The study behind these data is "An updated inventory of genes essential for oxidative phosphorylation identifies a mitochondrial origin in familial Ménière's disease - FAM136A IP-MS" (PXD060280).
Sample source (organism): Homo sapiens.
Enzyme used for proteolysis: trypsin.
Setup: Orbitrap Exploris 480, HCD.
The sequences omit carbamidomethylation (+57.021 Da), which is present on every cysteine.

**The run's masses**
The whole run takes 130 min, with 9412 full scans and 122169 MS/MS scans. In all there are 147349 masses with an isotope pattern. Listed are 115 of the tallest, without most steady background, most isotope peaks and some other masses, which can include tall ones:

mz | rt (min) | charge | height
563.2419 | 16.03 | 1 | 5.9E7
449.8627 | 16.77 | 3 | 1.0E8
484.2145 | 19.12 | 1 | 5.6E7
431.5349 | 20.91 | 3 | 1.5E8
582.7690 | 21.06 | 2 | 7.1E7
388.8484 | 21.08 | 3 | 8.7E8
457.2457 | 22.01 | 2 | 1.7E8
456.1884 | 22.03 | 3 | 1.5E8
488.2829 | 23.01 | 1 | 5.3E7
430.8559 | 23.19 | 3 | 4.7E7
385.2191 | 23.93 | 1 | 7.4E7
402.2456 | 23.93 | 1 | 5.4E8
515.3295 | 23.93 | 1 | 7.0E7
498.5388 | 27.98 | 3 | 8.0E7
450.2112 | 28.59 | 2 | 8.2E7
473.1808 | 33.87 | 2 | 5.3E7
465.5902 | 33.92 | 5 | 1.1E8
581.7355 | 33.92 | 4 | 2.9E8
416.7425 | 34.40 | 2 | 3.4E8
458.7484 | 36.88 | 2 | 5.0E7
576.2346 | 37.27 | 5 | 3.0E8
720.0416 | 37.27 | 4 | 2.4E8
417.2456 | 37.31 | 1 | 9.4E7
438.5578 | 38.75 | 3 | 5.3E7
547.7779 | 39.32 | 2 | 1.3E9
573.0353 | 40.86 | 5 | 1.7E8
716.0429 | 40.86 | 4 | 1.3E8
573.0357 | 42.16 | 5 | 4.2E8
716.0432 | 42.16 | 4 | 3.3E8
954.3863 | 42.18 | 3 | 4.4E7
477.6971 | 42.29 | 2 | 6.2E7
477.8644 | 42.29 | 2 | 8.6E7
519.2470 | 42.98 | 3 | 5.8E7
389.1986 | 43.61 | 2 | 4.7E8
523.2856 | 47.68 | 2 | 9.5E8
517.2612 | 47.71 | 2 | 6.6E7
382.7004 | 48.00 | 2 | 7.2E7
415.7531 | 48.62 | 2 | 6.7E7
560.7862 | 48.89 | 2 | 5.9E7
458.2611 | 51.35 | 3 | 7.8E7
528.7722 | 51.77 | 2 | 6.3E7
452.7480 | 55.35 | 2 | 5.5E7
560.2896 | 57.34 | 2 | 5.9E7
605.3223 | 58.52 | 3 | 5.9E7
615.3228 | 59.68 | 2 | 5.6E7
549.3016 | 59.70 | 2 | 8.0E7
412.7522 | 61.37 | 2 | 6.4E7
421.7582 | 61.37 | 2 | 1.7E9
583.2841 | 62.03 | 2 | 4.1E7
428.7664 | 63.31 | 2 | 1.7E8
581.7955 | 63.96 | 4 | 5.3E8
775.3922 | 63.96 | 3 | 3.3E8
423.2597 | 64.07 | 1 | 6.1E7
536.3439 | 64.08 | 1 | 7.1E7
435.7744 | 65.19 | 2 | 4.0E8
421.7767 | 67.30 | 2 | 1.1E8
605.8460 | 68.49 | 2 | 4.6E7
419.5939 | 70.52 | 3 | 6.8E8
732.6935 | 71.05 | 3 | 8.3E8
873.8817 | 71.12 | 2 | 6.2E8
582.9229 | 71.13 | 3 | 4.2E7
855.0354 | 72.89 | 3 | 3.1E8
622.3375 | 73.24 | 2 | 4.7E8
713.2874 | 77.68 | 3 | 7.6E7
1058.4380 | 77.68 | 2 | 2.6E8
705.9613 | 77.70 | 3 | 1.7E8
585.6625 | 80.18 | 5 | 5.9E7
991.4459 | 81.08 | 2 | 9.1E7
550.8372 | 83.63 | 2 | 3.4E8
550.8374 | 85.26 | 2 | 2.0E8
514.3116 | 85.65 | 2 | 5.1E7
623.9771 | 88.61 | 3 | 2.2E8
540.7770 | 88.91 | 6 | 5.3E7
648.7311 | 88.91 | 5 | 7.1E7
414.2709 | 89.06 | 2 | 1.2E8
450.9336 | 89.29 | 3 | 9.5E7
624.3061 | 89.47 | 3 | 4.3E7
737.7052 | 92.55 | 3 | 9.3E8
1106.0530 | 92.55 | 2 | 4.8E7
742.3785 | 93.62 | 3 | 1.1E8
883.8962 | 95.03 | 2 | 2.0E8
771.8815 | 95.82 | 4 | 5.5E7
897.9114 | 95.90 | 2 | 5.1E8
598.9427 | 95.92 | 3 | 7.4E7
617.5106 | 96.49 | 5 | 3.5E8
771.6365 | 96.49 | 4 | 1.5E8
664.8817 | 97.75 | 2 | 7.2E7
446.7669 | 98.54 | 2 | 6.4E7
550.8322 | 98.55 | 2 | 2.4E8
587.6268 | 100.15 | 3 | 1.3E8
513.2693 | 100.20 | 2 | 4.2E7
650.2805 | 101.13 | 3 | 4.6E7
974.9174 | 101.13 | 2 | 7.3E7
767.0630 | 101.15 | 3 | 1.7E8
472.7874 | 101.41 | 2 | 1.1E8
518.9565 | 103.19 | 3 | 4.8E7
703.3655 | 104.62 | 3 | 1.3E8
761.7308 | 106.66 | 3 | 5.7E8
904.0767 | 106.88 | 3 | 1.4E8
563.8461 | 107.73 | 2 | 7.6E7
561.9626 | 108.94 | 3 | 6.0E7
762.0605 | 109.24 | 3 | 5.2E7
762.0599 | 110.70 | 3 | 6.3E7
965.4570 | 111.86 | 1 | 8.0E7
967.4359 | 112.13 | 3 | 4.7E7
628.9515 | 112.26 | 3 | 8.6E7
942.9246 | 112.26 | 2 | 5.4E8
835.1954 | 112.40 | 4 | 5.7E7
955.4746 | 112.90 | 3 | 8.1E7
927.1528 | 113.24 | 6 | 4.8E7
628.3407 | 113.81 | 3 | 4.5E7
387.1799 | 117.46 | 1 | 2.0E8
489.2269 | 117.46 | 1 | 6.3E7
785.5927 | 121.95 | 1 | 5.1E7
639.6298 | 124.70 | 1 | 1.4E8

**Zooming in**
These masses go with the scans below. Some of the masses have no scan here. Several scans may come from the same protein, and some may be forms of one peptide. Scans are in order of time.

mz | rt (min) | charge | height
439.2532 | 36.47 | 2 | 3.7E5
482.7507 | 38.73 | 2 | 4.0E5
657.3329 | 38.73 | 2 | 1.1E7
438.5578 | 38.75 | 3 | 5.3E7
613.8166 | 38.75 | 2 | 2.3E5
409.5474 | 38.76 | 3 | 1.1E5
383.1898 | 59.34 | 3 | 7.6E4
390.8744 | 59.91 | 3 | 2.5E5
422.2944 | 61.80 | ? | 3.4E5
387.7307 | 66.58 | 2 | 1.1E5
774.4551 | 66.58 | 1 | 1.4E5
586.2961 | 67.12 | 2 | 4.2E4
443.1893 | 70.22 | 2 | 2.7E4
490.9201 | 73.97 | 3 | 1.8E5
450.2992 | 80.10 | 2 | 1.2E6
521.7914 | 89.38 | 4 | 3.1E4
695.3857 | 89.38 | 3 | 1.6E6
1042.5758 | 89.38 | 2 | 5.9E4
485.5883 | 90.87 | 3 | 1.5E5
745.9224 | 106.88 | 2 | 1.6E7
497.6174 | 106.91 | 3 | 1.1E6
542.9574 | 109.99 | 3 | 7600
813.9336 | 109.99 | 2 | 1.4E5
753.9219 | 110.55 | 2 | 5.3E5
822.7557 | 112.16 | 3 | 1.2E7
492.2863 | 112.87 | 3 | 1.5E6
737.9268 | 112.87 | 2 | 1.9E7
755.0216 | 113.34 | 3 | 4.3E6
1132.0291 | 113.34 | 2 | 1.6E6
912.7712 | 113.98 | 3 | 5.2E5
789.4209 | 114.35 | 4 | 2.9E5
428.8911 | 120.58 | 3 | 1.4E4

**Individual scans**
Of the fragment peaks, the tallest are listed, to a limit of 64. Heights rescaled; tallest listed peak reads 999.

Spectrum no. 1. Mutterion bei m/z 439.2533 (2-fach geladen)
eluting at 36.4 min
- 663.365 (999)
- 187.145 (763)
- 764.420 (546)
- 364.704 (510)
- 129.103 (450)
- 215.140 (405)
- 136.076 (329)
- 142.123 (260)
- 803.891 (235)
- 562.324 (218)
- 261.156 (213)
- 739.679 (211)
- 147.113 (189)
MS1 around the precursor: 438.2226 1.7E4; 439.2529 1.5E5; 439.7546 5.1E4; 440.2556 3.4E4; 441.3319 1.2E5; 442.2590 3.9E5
Annotated peaks: 663.365 [y6] | 187.145 [a2] | 764.420 [y7] | 129.103 [y1-H2O] | 215.140 [b2] | 562.324 [y5] | 261.156 [y2] | 147.113 [y1]
Possible sequences:
1. LTTTSLNK - 99%
From: DNA topoisomerase I, mitochondrial (TOP1MT, Q969P6)

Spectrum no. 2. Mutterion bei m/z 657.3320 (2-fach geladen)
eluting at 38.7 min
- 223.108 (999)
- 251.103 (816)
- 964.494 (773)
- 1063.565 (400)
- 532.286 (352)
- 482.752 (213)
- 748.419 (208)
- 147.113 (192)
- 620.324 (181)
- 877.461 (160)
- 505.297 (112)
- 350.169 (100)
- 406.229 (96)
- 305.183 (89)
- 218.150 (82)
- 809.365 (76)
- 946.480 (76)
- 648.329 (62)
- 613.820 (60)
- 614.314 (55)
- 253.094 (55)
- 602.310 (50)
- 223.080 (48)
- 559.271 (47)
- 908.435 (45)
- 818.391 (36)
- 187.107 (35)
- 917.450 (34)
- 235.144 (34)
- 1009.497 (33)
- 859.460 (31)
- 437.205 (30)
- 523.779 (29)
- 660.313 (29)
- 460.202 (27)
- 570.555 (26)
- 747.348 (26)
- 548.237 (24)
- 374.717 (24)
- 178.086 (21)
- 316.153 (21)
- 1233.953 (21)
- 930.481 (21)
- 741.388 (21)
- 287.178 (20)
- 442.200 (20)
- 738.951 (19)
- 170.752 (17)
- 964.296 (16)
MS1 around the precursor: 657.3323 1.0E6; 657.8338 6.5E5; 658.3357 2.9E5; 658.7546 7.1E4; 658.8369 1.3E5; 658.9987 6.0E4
Annotated peaks: 223.108 [a2] | 251.103 [b2] | 964.494 [y9] | 1063.565 [y10] | 532.286 [y10++] | 482.752 [y9++] | 748.419 [y7] | 147.113 [y1] | 620.324 [y6] | 877.461 [y8] | 505.297 [y5] | 350.169 [b3] | 406.229 [y4] | 305.183 [y3] | 218.150 [y2] | 809.365 [b7] | 946.480 [y9-H2O] | 648.329 [parent-H2O++] | 613.820 [y11++] | 602.310 [y6-H2O] | 908.435 [b8] | 187.107 [int VS] | 859.460 [y8-H2O] | 437.205 [b4] | 460.202 [int SEKD] | 548.237 [b5-H2O] | 374.717 [y7++] | 316.153 [int VSE]
Possible sequences:
1. SYVSEKDVTSAK - 99%
From: Leucine-rich PPR motif-containing protein, mitochondrial (LRPPRC, P42704)

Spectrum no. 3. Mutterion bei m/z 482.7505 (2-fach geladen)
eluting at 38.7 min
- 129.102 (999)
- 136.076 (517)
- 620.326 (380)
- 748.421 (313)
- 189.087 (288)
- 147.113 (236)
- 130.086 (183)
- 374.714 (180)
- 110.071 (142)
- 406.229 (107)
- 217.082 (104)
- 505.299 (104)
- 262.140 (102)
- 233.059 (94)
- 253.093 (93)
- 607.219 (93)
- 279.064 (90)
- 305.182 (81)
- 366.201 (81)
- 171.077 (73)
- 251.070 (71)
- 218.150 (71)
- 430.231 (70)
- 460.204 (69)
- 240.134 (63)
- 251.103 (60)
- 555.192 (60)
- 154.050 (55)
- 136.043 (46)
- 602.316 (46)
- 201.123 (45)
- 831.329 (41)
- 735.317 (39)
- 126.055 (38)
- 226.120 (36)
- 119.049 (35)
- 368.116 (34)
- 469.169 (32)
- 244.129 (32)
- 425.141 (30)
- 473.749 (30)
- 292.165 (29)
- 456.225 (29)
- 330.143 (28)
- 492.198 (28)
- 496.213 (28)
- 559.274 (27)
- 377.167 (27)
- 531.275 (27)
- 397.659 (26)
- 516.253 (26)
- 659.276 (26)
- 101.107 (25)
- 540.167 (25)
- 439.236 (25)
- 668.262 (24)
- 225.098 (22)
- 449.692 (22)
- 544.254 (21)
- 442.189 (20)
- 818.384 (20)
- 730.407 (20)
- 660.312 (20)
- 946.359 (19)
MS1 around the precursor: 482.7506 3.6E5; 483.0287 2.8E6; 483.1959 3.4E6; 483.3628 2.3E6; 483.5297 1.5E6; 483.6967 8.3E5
Against scan 2, the neutral mass is about 349.16 Da lighter. The two peak together, so the shorter may have broken off the longer in the ion source. Recurring here: scan 2's y1, y2, y3, y4, y5, y6, y7 and y7++. Moved by the same mass, divided by the ion's charge: scan 2's b7 to 460.204 (b4 here), b8 to 559.274 (b5 here), y11++ to 439.236 (y8++ here).
Annotated peaks: 129.102 [y1-H2O] | 620.326 [y6] | 748.421 [y7] | 189.087 [a2] | 147.113 [y1] | 130.086 [y1-NH3] | 374.714 [y7++] | 406.229 [y4] | 217.082 [b2] | 505.299 [y5] | 305.182 [y3] | 366.201 [y7-NH3++] | 218.150 [y2] | 430.231 [y8-H2O++] | 460.204 [b4] | 602.316 [y6-H2O] | 201.123 [y2-NH3] | 244.129 [int KD] | 473.749 [parent-H2O++] | 559.274 [b5] | 531.275 [a5] | 101.107 [K immonium] | 439.236 [y8++] | 442.189 [b4-H2O] | 818.384 [b8] | 730.407 [y7-H2O]
Possible sequences:
1. SEKDVTSAK - 99%
From: Leucine-rich PPR motif-containing protein, mitochondrial (LRPPRC, P42704)

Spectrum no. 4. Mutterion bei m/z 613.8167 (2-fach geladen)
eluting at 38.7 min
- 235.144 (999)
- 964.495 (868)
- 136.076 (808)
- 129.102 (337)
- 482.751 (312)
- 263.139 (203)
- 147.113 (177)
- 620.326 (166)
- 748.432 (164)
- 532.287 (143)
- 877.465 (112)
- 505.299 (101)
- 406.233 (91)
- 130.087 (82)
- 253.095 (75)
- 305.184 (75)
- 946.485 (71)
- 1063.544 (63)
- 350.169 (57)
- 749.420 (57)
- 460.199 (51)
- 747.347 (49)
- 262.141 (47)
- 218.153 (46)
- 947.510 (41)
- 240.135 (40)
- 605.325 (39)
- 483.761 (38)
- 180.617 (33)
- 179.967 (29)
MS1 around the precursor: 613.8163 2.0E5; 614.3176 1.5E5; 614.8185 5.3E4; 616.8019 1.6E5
Compared with scan 2, the neutral mass is about 87.03 Da lighter. The two peak together, so the shorter may have broken off the longer in the ion source. Shared peaks include scan 2's y4, y5, y6, y7, y8, y9, y9++ and y10++. Moved by the same mass: scan 2's b3 to 263.139 (b2 here), b4 to 350.169 (b3 here).
Annotated peaks: 235.144 [a2] | 964.495 [y9] | 136.076 [Y immonium] | 129.102 [y1-H2O] | 482.751 [y9++] | 263.139 [b2] | 147.113 [y1] | 620.326 [y6] | 748.432 [y7] | 532.287 [y10++] | 877.465 [y8] | 505.299 [y5] | 406.233 [y4] | 130.087 [y1-NH3] | 305.184 [y3] | 946.485 [y9-H2O] | 350.169 [b3] | 218.153 [y2]
Possible sequences:
1. YVSEKDVTSAK - 99%
From: Leucine-rich PPR motif-containing protein, mitochondrial (LRPPRC, P42704)

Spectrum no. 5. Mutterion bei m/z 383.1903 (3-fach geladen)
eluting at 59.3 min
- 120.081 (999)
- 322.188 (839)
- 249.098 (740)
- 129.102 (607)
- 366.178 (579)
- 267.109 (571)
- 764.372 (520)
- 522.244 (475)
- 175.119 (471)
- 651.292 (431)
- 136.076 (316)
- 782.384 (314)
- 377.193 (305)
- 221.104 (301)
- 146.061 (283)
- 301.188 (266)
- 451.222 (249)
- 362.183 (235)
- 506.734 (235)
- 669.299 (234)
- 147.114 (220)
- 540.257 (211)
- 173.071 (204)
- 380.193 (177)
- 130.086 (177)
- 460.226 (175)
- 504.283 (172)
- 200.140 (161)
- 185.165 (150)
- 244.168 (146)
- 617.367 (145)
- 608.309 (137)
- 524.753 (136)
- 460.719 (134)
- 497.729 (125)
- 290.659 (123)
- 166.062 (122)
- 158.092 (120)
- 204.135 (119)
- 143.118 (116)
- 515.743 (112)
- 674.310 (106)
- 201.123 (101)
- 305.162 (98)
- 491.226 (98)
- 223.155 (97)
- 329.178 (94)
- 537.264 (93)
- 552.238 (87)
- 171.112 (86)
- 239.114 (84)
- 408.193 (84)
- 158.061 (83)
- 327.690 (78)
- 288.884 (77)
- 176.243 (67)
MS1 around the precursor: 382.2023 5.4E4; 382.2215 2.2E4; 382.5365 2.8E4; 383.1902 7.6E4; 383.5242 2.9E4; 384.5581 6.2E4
Annotated peaks: 120.081 [F immonium] | 322.188 [y2] | 249.098 [int EH-H2O] | 366.178 [b3] | 267.109 [int EH] | 764.372 [y5-H2O] | 522.244 [y3-H2O] | 175.119 [y1] | 651.292 [y4-H2O] | 782.384 [y5] | 451.222 [y6-H2O++] | 362.183 [int EHI-H2O] | 669.299 [y4] | 540.257 [y3] | 380.193 [int EHI] | 460.226 [y6++] | 608.309 [b5] | 524.753 [y7++] | 158.092 [y1-NH3] | 515.743 [y7-H2O++] | 201.123 [a2] | 305.162 [y2-NH3] | 239.114 [int EH-CO]
Possible sequences:
1. VEHIEW(+31.99)FR - 90%
From: Small ribosomal subunit protein mS31 (MRPS31, Q92665)

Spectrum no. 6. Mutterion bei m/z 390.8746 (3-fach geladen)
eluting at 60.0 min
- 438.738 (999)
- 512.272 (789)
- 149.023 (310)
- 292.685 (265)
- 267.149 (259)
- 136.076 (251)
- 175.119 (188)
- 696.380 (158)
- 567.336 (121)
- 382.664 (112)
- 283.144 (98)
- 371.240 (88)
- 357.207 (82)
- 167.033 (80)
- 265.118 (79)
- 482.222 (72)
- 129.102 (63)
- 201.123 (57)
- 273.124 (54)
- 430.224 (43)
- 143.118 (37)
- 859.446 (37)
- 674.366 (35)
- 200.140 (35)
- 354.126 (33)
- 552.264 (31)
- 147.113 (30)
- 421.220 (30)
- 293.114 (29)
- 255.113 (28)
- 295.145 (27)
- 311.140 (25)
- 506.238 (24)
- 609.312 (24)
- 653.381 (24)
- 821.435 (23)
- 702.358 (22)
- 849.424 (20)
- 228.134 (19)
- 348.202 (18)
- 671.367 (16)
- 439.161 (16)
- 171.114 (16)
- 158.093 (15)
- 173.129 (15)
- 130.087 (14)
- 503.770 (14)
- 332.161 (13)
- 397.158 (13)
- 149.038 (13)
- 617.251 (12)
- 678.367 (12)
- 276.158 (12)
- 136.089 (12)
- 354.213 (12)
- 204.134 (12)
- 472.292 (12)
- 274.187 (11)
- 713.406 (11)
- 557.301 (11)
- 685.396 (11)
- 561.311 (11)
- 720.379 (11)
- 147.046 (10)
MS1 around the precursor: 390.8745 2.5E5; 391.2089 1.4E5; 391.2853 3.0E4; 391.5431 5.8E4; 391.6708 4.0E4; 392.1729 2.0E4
Annotated peaks: 438.738 [y7++] | 512.272 [y8++] | 292.685 [y5++] | 267.149 [a2] | 136.076 [Y immonium] | 175.119 [y1] | 696.380 [y6-NH3] | 567.336 [y5-NH3] | 283.144 [int FY-CO] | 371.240 [y3] | 357.207 [y6++] | 265.118 [int YE-CO] | 430.224 [y7-NH3++] | 859.446 [y7-NH3] | 293.114 [int YE] | 295.145 [b2] | 311.140 [int FY] | 506.238 [int YEGR] | 348.202 [y6-H2O++] | 158.093 [y1-NH3] | 354.213 [y3-NH3] | 274.187 [y2] | 713.406 [y6]
Possible sequences:
1. FFYEGRPVR - 99%
From: DNA topoisomerase I, mitochondrial (TOP1MT, Q969P6)

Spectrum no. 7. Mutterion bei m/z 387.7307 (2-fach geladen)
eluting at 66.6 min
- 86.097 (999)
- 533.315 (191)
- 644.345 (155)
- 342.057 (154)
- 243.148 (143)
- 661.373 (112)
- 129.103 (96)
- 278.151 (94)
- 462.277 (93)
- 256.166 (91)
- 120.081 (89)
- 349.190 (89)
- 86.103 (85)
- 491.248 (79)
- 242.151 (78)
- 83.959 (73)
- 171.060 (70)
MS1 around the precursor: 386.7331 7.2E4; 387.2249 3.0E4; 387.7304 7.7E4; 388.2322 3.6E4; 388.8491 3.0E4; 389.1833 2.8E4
Annotated peaks: 86.097 [L/I immonium] | 533.315 [y5] | 644.345 [y6-NH3] | 661.373 [y6] | 129.103 [y1-H2O] | 462.277 [y4] | 256.166 [int ALA] | 349.190 [y3] | 242.151 [b2]
Possible sequences:
1. IQALAMK - 99%
From: Leucine-rich PPR motif-containing protein, mitochondrial (LRPPRC, P42704)

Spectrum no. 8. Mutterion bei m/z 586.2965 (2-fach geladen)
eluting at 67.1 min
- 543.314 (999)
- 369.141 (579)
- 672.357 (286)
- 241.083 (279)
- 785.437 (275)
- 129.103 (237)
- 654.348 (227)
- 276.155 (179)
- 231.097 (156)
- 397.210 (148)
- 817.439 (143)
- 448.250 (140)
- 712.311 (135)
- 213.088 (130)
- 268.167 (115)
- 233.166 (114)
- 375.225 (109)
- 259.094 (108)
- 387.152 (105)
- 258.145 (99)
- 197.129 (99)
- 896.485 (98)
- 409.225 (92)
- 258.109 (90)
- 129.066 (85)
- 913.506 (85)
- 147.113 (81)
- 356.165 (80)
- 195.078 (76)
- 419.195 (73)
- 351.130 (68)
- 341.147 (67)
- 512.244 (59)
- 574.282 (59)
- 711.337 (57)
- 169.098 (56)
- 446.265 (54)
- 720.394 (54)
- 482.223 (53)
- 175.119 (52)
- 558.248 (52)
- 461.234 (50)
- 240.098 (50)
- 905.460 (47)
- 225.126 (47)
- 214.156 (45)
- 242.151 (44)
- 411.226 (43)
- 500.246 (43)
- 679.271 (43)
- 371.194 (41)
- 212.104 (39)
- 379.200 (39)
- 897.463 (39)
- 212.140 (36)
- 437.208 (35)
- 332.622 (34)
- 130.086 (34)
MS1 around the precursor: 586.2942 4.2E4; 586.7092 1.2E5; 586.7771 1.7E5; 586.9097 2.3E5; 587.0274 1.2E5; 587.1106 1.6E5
Annotated peaks: 543.314 [y5] | 369.141 [b3-H2O] | 672.357 [y6] | 241.083 [b2-H2O] | 785.437 [y7] | 129.103 [y1-H2O] | 654.348 [y6-H2O] | 276.155 [y2] | 231.097 [a2] | 397.210 [int EPAV] | 448.250 [y8-H2O++] | 268.167 [int PAV] | 375.225 [y3] | 259.094 [b2] | 387.152 [b3] | 258.145 [y2-H2O] | 896.485 [y8-NH3] | 258.109 [int EQ] | 913.506 [y8] | 147.113 [y1] | 169.098 [int PA] | 446.265 [y4] | 482.223 [b4-H2O] | 240.098 [int EQ-H2O] | 214.156 [int QL-CO] | 242.151 [int QL] | 411.226 [int LEPA] | 371.194 [int EQL] | 130.086 [y1-NH3]
Possible sequences:
1. EEQLEPAVEK - 99%
From: Leucine-rich PPR motif-containing protein, mitochondrial (LRPPRC, P42704)

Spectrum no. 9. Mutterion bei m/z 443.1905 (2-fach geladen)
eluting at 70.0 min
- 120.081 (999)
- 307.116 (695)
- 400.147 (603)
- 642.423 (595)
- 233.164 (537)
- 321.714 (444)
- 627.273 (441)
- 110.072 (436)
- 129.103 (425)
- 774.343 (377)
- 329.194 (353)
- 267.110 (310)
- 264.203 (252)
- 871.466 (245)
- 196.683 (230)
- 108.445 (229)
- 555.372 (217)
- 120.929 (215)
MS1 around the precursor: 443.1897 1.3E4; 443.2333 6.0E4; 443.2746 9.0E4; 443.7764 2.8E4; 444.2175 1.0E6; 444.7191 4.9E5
Annotated peaks: none made
Possible sequences: none found

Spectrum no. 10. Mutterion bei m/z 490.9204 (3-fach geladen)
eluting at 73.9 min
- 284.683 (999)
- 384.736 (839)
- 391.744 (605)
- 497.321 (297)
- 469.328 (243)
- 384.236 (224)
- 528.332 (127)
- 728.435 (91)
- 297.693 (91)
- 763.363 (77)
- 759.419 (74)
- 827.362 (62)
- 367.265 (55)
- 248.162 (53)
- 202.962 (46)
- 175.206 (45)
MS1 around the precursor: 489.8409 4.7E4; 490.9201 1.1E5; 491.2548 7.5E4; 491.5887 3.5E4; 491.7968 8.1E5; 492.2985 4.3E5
Annotated peaks: 497.321 [b4] | 469.328 [a4] | 384.236 [b3] | 763.363 [y7-CH4SO] | 759.419 [b6] | 827.362 [y7] | 248.162 [y2]
Possible sequences:
1. RLNIFDM(+15.99)M(+15.99)AVTK - 90%
From: Small ribosomal subunit protein mS31 (MRPS31, Q92665)

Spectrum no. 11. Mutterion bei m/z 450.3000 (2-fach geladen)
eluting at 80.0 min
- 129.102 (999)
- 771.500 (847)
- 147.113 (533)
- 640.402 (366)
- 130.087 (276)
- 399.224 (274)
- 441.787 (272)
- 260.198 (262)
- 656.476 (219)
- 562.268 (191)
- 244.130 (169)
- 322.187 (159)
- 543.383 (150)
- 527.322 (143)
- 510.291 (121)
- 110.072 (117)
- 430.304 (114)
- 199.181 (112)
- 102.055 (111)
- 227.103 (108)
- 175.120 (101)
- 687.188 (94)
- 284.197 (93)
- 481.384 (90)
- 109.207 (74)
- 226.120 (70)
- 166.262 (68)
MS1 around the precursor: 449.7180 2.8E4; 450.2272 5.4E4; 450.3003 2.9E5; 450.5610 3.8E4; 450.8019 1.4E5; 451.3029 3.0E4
Annotated peaks: 129.102 [y1-H2O] | 771.500 [y7] | 147.113 [y1] | 640.402 [b6] | 130.087 [y1-NH3] | 399.224 [int DLLG] | 441.787 [parent-NH3++] | 260.198 [y2] | 656.476 [y6] | 244.130 [b2] | 543.383 [y5] | 527.322 [b5] | 510.291 [b5-NH3] | 430.304 [y4] | 227.103 [b2-NH3] | 284.197 [int LLG] | 226.120 [b2-H2O]
Possible sequences:
1. KDLLGIIK - 99%
From: Small ribosomal subunit protein mS31 (MRPS31, Q92665)

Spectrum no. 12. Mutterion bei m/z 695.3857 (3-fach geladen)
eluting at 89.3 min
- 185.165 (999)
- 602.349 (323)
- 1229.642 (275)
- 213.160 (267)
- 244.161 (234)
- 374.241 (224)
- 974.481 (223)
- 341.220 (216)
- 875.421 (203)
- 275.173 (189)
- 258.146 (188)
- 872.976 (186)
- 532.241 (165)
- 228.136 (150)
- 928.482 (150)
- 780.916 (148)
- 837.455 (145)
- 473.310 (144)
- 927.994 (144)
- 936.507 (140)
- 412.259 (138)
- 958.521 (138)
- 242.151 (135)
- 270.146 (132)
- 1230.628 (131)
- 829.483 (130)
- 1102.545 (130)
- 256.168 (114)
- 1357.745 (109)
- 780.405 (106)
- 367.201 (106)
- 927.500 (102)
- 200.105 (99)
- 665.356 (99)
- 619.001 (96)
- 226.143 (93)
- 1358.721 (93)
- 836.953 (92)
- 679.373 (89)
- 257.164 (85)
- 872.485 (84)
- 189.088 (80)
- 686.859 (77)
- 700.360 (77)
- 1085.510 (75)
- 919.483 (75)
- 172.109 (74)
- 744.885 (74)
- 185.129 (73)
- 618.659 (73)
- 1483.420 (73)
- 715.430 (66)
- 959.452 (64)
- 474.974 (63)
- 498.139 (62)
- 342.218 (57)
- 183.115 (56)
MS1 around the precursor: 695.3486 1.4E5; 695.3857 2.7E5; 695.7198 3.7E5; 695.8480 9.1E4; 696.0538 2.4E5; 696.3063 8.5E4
Annotated peaks: 185.165 [a2] | 602.349 [y5] | 1229.642 [y11] | 213.160 [b2] | 374.241 [y3] | 341.220 [b3] | 275.173 [y2] | 258.146 [y2-NH3] | 228.136 [int NI] | 837.455 [y15++ M+1] | 473.310 [y4] | 927.994 [y17-NH3++] | 936.507 [y17++] | 412.259 [b4] | 958.521 [y8] | 242.151 [int IQ] | 829.483 [y7] | 256.168 [int ALA] | 1357.745 [y12] | 780.405 [y14++] | 927.500 [y17-H2O++] | 200.105 [int QA] | 836.953 [y15++] | 679.373 [y12++] | 257.164 [y2-H2O] | 872.485 [y16++] | 172.109 [int QA-CO] | 744.885 [y13++] | 185.129 [int AL] | 715.430 [y6]
Possible sequences:
1. VIQALAMKGDVENIEVVQK - 99%
From: Leucine-rich PPR motif-containing protein, mitochondrial (LRPPRC, P42704)

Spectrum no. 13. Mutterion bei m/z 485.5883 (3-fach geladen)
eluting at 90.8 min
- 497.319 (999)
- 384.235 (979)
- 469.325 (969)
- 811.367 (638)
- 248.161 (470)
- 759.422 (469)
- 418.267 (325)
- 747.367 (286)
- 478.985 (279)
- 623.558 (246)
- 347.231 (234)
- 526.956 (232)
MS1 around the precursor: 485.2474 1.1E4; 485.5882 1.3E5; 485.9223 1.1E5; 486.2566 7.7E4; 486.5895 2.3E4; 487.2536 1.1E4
Relative to scan 10, this peptide measures about 16.00 Da lighter. The peaks in common include that scan's b3, b4, b6 and y2. Shifted by that mass: that scan's y7 to 811.367.
Annotated peaks: 497.319 [b4] | 384.235 [b3] | 469.325 [a4] | 811.367 [y7] | 248.161 [y2] | 759.422 [b6] | 418.267 [y4] | 347.231 [y3]
Possible sequences:
1. RLNIFDM(+15.99)MAVTK - 50%
2. RLNIFDMM(+15.99)AVTK - 50%
Localization is not certain.
From: Small ribosomal subunit protein mS31 (MRPS31, Q92665)

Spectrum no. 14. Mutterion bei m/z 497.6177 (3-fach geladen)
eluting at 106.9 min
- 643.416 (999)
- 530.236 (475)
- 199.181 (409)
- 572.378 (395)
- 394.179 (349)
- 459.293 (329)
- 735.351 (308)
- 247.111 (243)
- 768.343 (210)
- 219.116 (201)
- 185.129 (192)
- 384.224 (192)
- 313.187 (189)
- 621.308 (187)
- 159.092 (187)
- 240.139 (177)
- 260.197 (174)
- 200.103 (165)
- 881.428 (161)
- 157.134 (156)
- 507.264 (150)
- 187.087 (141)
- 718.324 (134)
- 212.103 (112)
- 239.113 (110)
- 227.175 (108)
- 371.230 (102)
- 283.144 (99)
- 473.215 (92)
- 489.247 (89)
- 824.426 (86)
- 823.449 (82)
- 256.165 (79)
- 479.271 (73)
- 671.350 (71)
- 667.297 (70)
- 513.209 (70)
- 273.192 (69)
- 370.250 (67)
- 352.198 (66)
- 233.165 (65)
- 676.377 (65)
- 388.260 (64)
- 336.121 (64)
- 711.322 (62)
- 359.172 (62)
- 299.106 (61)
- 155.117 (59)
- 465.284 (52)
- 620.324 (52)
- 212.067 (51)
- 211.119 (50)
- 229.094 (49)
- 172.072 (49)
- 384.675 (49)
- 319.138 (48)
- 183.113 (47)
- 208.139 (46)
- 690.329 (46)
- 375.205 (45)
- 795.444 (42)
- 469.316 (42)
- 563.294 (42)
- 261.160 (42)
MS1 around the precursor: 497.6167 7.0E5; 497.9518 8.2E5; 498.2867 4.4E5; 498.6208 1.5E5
Annotated peaks: 643.416 [y6] | 572.378 [y5] | 394.179 [b3] | 459.293 [y4] | 735.351 [b6] | 247.111 [b2] | 219.116 [a2] | 185.129 [int IA] | 384.224 [int ALAQ] | 313.187 [int LAQ] | 621.308 [b5] | 260.197 [y2] | 200.103 [int AQ] | 157.134 [int IA-CO] | 507.264 [b4] | 718.324 [b6-NH3] | 371.230 [y3-NH3] | 489.247 [int FINN] | 256.165 [int ALA] | 479.271 [a4] | 671.350 [b6-CH4SO] | 233.165 [int FI-CO] | 388.260 [y3] | 229.094 [int NN] | 183.113 [b2-CH4SO] | 375.205 [int FIN] | 261.160 [int FI]
Possible sequences:
1. M(+15.99)VFINNIALAQIK - 99%
From: Leucine-rich PPR motif-containing protein, mitochondrial (LRPPRC, P42704)

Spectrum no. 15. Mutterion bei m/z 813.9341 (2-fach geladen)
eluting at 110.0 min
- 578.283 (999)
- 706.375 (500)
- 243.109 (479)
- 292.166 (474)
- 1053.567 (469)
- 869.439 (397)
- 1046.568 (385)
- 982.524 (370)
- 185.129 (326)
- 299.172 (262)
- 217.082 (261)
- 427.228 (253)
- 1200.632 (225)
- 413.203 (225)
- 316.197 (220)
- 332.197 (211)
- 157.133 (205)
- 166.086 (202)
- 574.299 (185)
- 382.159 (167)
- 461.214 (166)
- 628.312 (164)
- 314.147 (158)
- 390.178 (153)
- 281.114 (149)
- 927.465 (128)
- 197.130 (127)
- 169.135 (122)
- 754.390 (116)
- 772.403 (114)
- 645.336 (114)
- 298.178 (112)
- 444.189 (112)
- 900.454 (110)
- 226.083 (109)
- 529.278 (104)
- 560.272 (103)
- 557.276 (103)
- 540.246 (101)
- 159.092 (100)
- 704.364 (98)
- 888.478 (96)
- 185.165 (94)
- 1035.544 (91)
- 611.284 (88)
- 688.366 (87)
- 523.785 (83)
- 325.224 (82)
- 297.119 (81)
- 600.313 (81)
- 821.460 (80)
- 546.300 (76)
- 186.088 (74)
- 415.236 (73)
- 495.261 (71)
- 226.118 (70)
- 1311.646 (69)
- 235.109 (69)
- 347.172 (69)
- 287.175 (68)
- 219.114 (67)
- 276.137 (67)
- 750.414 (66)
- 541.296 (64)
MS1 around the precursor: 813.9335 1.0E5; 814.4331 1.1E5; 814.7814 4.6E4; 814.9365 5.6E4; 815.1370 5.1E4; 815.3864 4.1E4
Annotated peaks: 578.283 [y5] | 706.375 [y6] | 243.109 [int NQ] | 292.166 [int YK] | 1053.567 [y9] | 869.439 [y7] | 982.524 [y8] | 185.129 [b2] | 299.172 [b3] | 217.082 [int TD] | 427.228 [b4] | 1200.632 [y10] | 413.203 [int PVTD] | 332.197 [int FAI] | 157.133 [a2] | 166.086 [y1] | 574.299 [b5] | 382.159 [y3] | 461.214 [int ANQF] | 628.312 [b6-NH3] | 314.147 [int ANQ] | 390.178 [int NQF] | 281.114 [y2] | 197.130 [int PV] | 169.135 [int PV-CO] | 645.336 [b6] | 298.178 [int PVT] | 560.272 [y5-H2O] | 557.276 [b5-NH3] | 1035.544 [y9-H2O] | 688.366 [y6-H2O] | 325.224 [int KPV] | 546.300 [a5] | 186.088 [int AN] | 495.261 [int FAIY] | 347.172 [int QFA] | 219.114 [int FA] | 276.137 [int QF]
Possible sequences:
1. LANQFAIYKPVTDF - 99%
From: Leucine-rich PPR motif-containing protein, mitochondrial (LRPPRC, P42704)

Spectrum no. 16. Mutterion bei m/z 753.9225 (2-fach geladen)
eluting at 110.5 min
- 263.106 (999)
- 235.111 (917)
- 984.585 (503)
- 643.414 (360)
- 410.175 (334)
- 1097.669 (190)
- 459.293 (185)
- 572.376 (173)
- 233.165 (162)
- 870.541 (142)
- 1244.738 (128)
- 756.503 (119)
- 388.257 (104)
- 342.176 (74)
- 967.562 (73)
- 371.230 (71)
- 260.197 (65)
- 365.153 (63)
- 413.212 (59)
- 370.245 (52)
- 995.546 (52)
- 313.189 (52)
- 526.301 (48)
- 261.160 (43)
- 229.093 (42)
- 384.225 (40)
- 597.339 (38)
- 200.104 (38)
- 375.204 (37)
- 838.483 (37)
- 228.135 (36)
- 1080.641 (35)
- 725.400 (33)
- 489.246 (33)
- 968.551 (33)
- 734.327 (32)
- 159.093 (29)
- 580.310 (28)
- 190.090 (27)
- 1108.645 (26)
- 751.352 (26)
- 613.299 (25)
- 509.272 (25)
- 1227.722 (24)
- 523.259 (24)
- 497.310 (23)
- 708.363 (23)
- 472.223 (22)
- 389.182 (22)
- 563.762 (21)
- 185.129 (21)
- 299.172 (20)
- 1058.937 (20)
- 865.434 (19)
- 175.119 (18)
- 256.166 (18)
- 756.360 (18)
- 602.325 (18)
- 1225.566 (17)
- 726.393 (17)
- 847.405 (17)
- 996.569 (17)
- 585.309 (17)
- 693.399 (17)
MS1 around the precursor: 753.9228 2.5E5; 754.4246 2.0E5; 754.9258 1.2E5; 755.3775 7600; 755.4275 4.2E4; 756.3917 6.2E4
Compared with scan 14, this peptide measures about 16.00 Da heavier. The peaks in common include that scan's y2, y3, y4, y5 and y6. Shifted by that mass: scan 14's b2 to 263.106, b3 to 410.175, b4 to 523.259, b6 to 751.352.
Annotated peaks: 263.106 [b2] | 235.111 [a2] | 984.585 [y9] | 643.414 [y6] | 410.175 [b3] | 1097.669 [y10] | 459.293 [y4] | 572.376 [y5] | 233.165 [int FI-CO] | 870.541 [y8] | 1244.738 [y11] | 756.503 [y7] | 388.257 [y3] | 342.176 [int INN] | 967.562 [y9-NH3] | 371.230 [y3-NH3] | 260.197 [y2] | 413.212 [int NNIA] | 370.245 [y3-H2O] | 313.189 [int LAQ] | 261.160 [int FI] | 229.093 [int NN] | 384.225 [int ALAQ] | 200.104 [int AQ] | 375.204 [int FIN] | 228.135 [int IN] | 1080.641 [y10-NH3] | 489.246 [int FINN] | 751.352 [b6] | 1227.722 [y11-NH3] | 523.259 [b4] | 185.129 [int IA] | 299.172 [int NIA] | 256.166 [int ALA] | 847.405 [b7-NH3]
Possible sequences:
1. M(+31.99)VFINNIALAQIK - 80%
From: Leucine-rich PPR motif-containing protein, mitochondrial (LRPPRC, P42704), if the peptide is right

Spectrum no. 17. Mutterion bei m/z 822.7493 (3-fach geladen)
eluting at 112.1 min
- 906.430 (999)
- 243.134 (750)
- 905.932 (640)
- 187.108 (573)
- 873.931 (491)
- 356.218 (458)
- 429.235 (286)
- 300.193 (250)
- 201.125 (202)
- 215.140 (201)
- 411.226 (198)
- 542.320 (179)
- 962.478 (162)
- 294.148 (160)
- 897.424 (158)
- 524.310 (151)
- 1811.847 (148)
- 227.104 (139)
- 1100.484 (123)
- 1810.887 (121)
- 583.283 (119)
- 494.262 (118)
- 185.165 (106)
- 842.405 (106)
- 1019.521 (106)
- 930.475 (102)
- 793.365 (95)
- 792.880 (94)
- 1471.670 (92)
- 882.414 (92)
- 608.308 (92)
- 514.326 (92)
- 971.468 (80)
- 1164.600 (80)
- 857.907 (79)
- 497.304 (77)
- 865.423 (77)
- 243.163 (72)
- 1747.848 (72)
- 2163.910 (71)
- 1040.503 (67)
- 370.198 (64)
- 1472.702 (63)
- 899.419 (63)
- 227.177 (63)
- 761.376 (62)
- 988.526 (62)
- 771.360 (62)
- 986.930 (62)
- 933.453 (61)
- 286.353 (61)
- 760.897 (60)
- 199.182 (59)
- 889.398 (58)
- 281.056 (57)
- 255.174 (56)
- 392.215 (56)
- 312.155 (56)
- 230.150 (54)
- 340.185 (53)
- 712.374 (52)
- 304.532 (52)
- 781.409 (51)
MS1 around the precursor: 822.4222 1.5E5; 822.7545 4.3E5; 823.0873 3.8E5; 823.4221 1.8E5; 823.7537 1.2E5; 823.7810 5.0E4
Annotated peaks: 906.430 [y15++] | 243.134 [int LE] | 187.108 [b2] | 356.218 [int LEL] | 429.235 [b4] | 300.193 [b3] | 201.125 [int SL] | 215.140 [int LE-CO] | 411.226 [b4-H2O] | 542.320 [b5] | 294.148 [y2] | 897.424 [y15-H2O++] | 524.310 [b5-H2O] | 1811.847 [y15] | 227.104 [int PE] | 1100.484 [y9] | 494.262 [y4] | 842.405 [y7] | 1019.521 [y17++] | 793.365 [y13++] | 608.308 [y5] | 514.326 [a5] | 971.468 [y8] | 857.907 [y14++] | 1747.848 [y15-CH4SO] | 227.177 [int LI] | 761.376 [y13-CH4SO++] | 771.360 [y6] | 199.182 [int LI-CO] | 230.150 [y2-CH4SO] | 340.185 [int IPE]
Possible sequences:
1. SVLELIPELN(+0.98)EKEEAYNSLM(+15.99)K - 40%
2. SVLELIPELNEKEEAYNSLM(+15.99)K as its M+1 isotope - 35%
Deamidation and a 13C precursor both add about 1 Da.
From: Leucine-rich PPR motif-containing protein, mitochondrial (LRPPRC, P42704), if the peptide is right

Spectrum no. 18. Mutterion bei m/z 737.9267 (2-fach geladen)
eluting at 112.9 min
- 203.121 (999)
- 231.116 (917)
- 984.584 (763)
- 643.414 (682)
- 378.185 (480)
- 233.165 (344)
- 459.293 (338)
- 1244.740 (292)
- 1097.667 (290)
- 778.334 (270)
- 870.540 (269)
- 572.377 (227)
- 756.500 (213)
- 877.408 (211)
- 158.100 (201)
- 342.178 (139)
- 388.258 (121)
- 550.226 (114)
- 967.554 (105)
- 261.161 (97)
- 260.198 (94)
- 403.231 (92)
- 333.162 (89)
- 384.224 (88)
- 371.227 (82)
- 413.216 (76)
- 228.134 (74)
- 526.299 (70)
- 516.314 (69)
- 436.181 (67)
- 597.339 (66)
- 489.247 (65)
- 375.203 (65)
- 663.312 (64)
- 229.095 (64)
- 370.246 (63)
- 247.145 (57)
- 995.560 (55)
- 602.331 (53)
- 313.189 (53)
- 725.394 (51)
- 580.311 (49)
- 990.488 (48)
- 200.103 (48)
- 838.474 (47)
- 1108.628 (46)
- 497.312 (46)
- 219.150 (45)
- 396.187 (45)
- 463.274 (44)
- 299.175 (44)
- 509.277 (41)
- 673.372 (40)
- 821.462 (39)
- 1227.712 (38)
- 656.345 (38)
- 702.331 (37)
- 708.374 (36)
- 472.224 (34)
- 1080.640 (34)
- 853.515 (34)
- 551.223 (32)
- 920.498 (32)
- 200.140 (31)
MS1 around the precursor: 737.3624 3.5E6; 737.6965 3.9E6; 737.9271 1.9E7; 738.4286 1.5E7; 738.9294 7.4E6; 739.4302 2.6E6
Against scan 14, this peptide measures about 15.99 Da lighter. Recurring here: scan 14's y2, y3, y4, y5 and y6. Moved by the same mass: that scan's b2 to 231.116, b3 to 378.185.
Annotated peaks: 203.121 [a2] | 231.116 [b2] | 984.584 [y9] | 643.414 [y6] | 378.185 [b3] | 233.165 [int FI-CO] | 459.293 [y4] | 1244.740 [y11] | 1097.667 [y10] | 870.540 [y8] | 572.377 [y5] | 756.500 [y7] | 342.178 [int INN] | 388.258 [y3] | 967.554 [y9-NH3] | 261.161 [int FI] | 260.198 [y2] | 384.224 [int ALAQ] | 371.227 [y3-NH3] | 413.216 [int NNIA] | 228.134 [int IN] | 489.247 [int FINN] | 375.203 [int FIN] | 229.095 [int NN] | 370.246 [y3-H2O] | 247.145 [int VF] | 313.189 [int LAQ] | 200.103 [int AQ] | 219.150 [int VF-CO] | 1227.712 [y11-NH3] | 702.331 [b6-NH3] | 1080.640 [y10-NH3] | 853.515 [y8-NH3] | 200.140 [int IN-CO]
Possible sequences:
1. MVFINNIALAQIK - 99%
From: Leucine-rich PPR motif-containing protein, mitochondrial (LRPPRC, P42704)

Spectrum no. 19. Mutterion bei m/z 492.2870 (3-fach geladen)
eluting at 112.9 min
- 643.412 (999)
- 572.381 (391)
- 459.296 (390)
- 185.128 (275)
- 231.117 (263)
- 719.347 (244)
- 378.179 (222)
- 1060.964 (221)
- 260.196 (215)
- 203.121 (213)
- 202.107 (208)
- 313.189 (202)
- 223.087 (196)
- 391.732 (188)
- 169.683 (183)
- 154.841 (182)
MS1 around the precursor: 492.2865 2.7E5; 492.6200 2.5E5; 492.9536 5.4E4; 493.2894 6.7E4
The same neutral mass as scan 18, in a different charge state and at about the same time. Recurring here: scan 18's b2, b3, y2, y4, y5 and y6.
Annotated peaks: 643.412 [y6] | 572.381 [y5] | 459.296 [y4] | 185.128 [int IA] | 231.117 [b2] | 719.347 [b6] | 378.179 [b3] | 260.196 [y2] | 203.121 [a2] | 313.189 [int LAQ]
Possible sequences:
1. MVFINNIALAQIK - 99%
From: Leucine-rich PPR motif-containing protein, mitochondrial (LRPPRC, P42704)

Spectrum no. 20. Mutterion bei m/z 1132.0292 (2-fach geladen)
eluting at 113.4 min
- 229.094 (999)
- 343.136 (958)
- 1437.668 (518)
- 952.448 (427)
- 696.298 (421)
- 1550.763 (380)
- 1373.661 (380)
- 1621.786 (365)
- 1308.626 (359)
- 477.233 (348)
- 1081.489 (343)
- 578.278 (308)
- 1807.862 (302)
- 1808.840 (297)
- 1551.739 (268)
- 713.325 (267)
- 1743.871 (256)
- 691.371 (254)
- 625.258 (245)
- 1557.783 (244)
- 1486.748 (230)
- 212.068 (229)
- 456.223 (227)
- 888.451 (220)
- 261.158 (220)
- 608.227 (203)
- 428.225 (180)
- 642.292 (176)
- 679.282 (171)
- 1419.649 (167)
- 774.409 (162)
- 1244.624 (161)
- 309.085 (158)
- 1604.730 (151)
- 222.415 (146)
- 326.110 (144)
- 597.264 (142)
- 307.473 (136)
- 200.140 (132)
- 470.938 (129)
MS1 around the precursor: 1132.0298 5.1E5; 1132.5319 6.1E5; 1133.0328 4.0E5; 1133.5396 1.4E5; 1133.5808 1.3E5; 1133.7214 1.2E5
Annotated peaks: 229.094 [b2] | 343.136 [b3] | 1437.668 [y12] | 952.448 [y8] | 696.298 [b7-NH3] | 1550.763 [y13] | 1373.661 [y12-CH4SO] | 1621.786 [y14] | 1308.626 [y11] | 477.233 [y4] | 1081.489 [y9] | 578.278 [y5] | 1807.862 [y16] | 713.325 [b7] | 691.371 [y6] | 625.258 [b6-NH3] | 1557.783 [y14-CH4SO] | 1486.748 [y13-CH4SO] | 212.068 [b2-NH3] | 456.223 [b4] | 888.451 [y8-CH4SO] | 261.158 [y2] | 428.225 [a4] | 642.292 [b6] | 1419.649 [y12-H2O] | 774.409 [y7-CH4SO] | 1244.624 [y11-CH4SO] | 1604.730 [y14-NH3] | 326.110 [b3-NH3]
Possible sequences:
1. NNNIDAAIENIENM(+15.99)LTSENK - 99%
From: Leucine-rich PPR motif-containing protein, mitochondrial (LRPPRC, P42704)

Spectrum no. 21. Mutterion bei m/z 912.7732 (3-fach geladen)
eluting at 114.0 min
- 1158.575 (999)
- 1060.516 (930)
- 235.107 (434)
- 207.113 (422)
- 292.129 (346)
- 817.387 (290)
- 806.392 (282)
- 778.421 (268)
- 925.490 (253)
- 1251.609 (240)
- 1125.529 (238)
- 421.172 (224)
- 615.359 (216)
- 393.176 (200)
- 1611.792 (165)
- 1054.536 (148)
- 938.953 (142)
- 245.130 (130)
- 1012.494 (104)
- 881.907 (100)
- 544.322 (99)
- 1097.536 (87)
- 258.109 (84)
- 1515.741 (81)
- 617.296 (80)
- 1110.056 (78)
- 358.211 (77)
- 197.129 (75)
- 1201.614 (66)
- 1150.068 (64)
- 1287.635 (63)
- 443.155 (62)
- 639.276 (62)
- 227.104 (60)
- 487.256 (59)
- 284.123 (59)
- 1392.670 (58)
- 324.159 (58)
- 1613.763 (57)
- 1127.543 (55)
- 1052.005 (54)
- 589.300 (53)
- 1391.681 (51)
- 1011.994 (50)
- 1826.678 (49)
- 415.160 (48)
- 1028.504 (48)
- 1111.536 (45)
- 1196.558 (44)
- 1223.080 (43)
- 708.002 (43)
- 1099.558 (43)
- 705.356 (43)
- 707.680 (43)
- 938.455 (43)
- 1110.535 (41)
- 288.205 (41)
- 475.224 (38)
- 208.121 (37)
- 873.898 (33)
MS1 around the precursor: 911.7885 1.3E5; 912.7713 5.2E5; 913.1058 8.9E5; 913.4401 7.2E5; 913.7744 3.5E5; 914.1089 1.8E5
Annotated peaks: 1158.575 [y19++] | 1060.516 [y17++] | 235.107 [b2] | 207.113 [a2] | 292.129 [b3] | 806.392 [y13++] | 778.421 [y6] | 925.490 [y7] | 1251.609 [y21++] | 1125.529 [b10] | 421.172 [b4] | 615.359 [y5] | 393.176 [a4] | 1611.792 [y13] | 1054.536 [y8] | 245.130 [int PF] | 1012.494 [y16++ M+1] | 881.907 [y14++] | 544.322 [y4] | 1097.536 [a10] | 258.109 [int AGE] | 617.296 [b6] | 1110.056 [y18++] | 197.129 [int PV] | 1201.614 [y9] | 1150.068 [y19-NH3++] | 227.104 [int EP] | 284.123 [int GEP] | 324.159 [int PPE] | 1052.005 [y17-NH3++] | 589.300 [a6] | 1011.994 [y16++] | 1223.080 [y20++] | 938.455 [y15++] | 288.205 [y2]
Possible sequences:
1. YAGEPVPFIEPPESFEFYAQQLR and a sodium ion in place of a proton (+21.982 Da), position not fixed by the fragments - 90%
From: Leucine-rich PPR motif-containing protein, mitochondrial (LRPPRC, P42704)

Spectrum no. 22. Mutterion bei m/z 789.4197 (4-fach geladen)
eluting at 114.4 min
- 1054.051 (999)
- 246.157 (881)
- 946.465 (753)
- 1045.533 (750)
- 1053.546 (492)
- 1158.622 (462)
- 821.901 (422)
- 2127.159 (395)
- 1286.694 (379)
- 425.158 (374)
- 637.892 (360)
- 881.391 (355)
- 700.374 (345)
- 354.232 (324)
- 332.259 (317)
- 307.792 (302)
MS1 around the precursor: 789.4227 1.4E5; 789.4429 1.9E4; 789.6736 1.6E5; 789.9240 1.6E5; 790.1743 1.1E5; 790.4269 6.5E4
Annotated peaks: 1054.051 [y19++ M+1] | 246.157 [y2] | 946.465 [y9] | 1045.533 [y10] | 1053.546 [y19++] | 1158.622 [y11] | 1286.694 [y12] | 700.374 [y13++]
Possible sequences:
1. LANQFAIYKPVTDFFLQLVDAGKVDDAR - 90%
From: Leucine-rich PPR motif-containing protein, mitochondrial (LRPPRC, P42704)

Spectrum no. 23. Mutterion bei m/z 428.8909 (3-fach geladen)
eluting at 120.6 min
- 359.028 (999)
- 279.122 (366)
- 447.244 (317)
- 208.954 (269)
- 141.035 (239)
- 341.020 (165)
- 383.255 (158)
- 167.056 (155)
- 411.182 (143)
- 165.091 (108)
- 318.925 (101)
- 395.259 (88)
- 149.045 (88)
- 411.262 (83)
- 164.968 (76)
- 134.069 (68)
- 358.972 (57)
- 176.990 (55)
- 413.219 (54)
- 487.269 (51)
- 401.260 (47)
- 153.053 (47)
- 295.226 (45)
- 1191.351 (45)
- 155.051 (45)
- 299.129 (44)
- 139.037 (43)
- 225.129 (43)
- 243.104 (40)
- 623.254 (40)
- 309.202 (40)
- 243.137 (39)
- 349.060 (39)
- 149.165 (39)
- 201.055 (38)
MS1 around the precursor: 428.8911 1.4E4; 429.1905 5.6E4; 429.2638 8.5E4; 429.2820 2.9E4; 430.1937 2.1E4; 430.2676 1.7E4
Annotated peaks: none made
Possible sequences: unassigned

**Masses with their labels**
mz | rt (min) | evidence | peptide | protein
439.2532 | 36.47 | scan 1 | LTTTSLNK | TOP1MT
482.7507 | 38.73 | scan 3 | SEKDVTSAK | LRPPRC
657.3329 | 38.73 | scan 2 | SYVSEKDVTSAK | LRPPRC
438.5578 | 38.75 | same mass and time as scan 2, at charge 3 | SYVSEKDVTSAK | LRPPRC
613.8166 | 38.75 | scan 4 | YVSEKDVTSAK | LRPPRC
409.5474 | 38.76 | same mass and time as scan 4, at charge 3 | YVSEKDVTSAK | LRPPRC
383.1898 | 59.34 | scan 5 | VEHIEW(+31.99)FR | MRPS31
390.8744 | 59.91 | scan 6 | FFYEGRPVR | TOP1MT
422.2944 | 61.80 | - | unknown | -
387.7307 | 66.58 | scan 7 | IQALAMK | LRPPRC
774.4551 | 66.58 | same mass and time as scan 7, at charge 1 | IQALAMK | LRPPRC
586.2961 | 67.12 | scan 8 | EEQLEPAVEK | LRPPRC
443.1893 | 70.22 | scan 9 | unknown | -
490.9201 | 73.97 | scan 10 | RLNIFDM(+15.99)M(+15.99)AVTK | MRPS31
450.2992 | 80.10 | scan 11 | KDLLGIIK | MRPS31
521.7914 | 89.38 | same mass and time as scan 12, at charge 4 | VIQALAMKGDVENIEVVQK | LRPPRC
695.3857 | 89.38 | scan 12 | VIQALAMKGDVENIEVVQK | LRPPRC
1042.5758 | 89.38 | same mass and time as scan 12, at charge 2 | VIQALAMKGDVENIEVVQK | LRPPRC
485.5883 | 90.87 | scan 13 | RLNIFDM(+15.99)MAVTK (site uncertain) | MRPS31
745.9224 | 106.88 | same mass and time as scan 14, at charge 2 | M(+15.99)VFINNIALAQIK | LRPPRC
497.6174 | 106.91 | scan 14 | M(+15.99)VFINNIALAQIK | LRPPRC
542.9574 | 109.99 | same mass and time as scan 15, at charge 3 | LANQFAIYKPVTDF | LRPPRC
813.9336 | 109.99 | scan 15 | LANQFAIYKPVTDF | LRPPRC
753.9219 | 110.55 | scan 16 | M(+31.99)VFINNIALAQIK (uncertain) | LRPPRC, if the peptide is right
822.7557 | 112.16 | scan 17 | SVLELIPELN(+0.98)EKEEAYNSLM(+15.99)K (only a guess) | LRPPRC, if the peptide is right
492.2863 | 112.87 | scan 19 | MVFINNIALAQIK | LRPPRC
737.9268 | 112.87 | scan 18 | MVFINNIALAQIK | LRPPRC
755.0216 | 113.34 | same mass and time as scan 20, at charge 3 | NNNIDAAIENIENM(+15.99)LTSENK | LRPPRC
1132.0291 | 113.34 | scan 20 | NNNIDAAIENIENM(+15.99)LTSENK | LRPPRC
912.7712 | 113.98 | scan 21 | YAGEPVPFIEPPESFEFYAQQLR with a sodium ion in place of a proton (+21.982 Da); the site is not settled | LRPPRC
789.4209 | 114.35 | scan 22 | LANQFAIYKPVTDFFLQLVDAGKVDDAR | LRPPRC
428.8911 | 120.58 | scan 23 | unknown | -

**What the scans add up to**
- Scans 1 and 6: 2 peptides of DNA topoisomerase I, mitochondrial (TOP1MT, Q969P6). These scans cover residues 76-84 and 404-411 of its 601 residues.
- Scans 2, 3, 4, 7, 8, 12, 14, 15, 18, 19, 20, 21 and 22: 11 peptides of Leucine-rich PPR motif-containing protein, mitochondrial (LRPPRC, P42704). These scans cover residues 1145-1163, 1177-1209, 1227-1236, 1244-1271, 1327-1338 and 1365-1387 of its 1394 residues. Scans 16 and 17 may belong here too.
- Scans 5, 10, 11 and 13: 3 peptides of Small ribosomal subunit protein mS31 (MRPS31, Q92665). These scans cover residues 97-104, 255-266 and 370-377 of its 395 residues.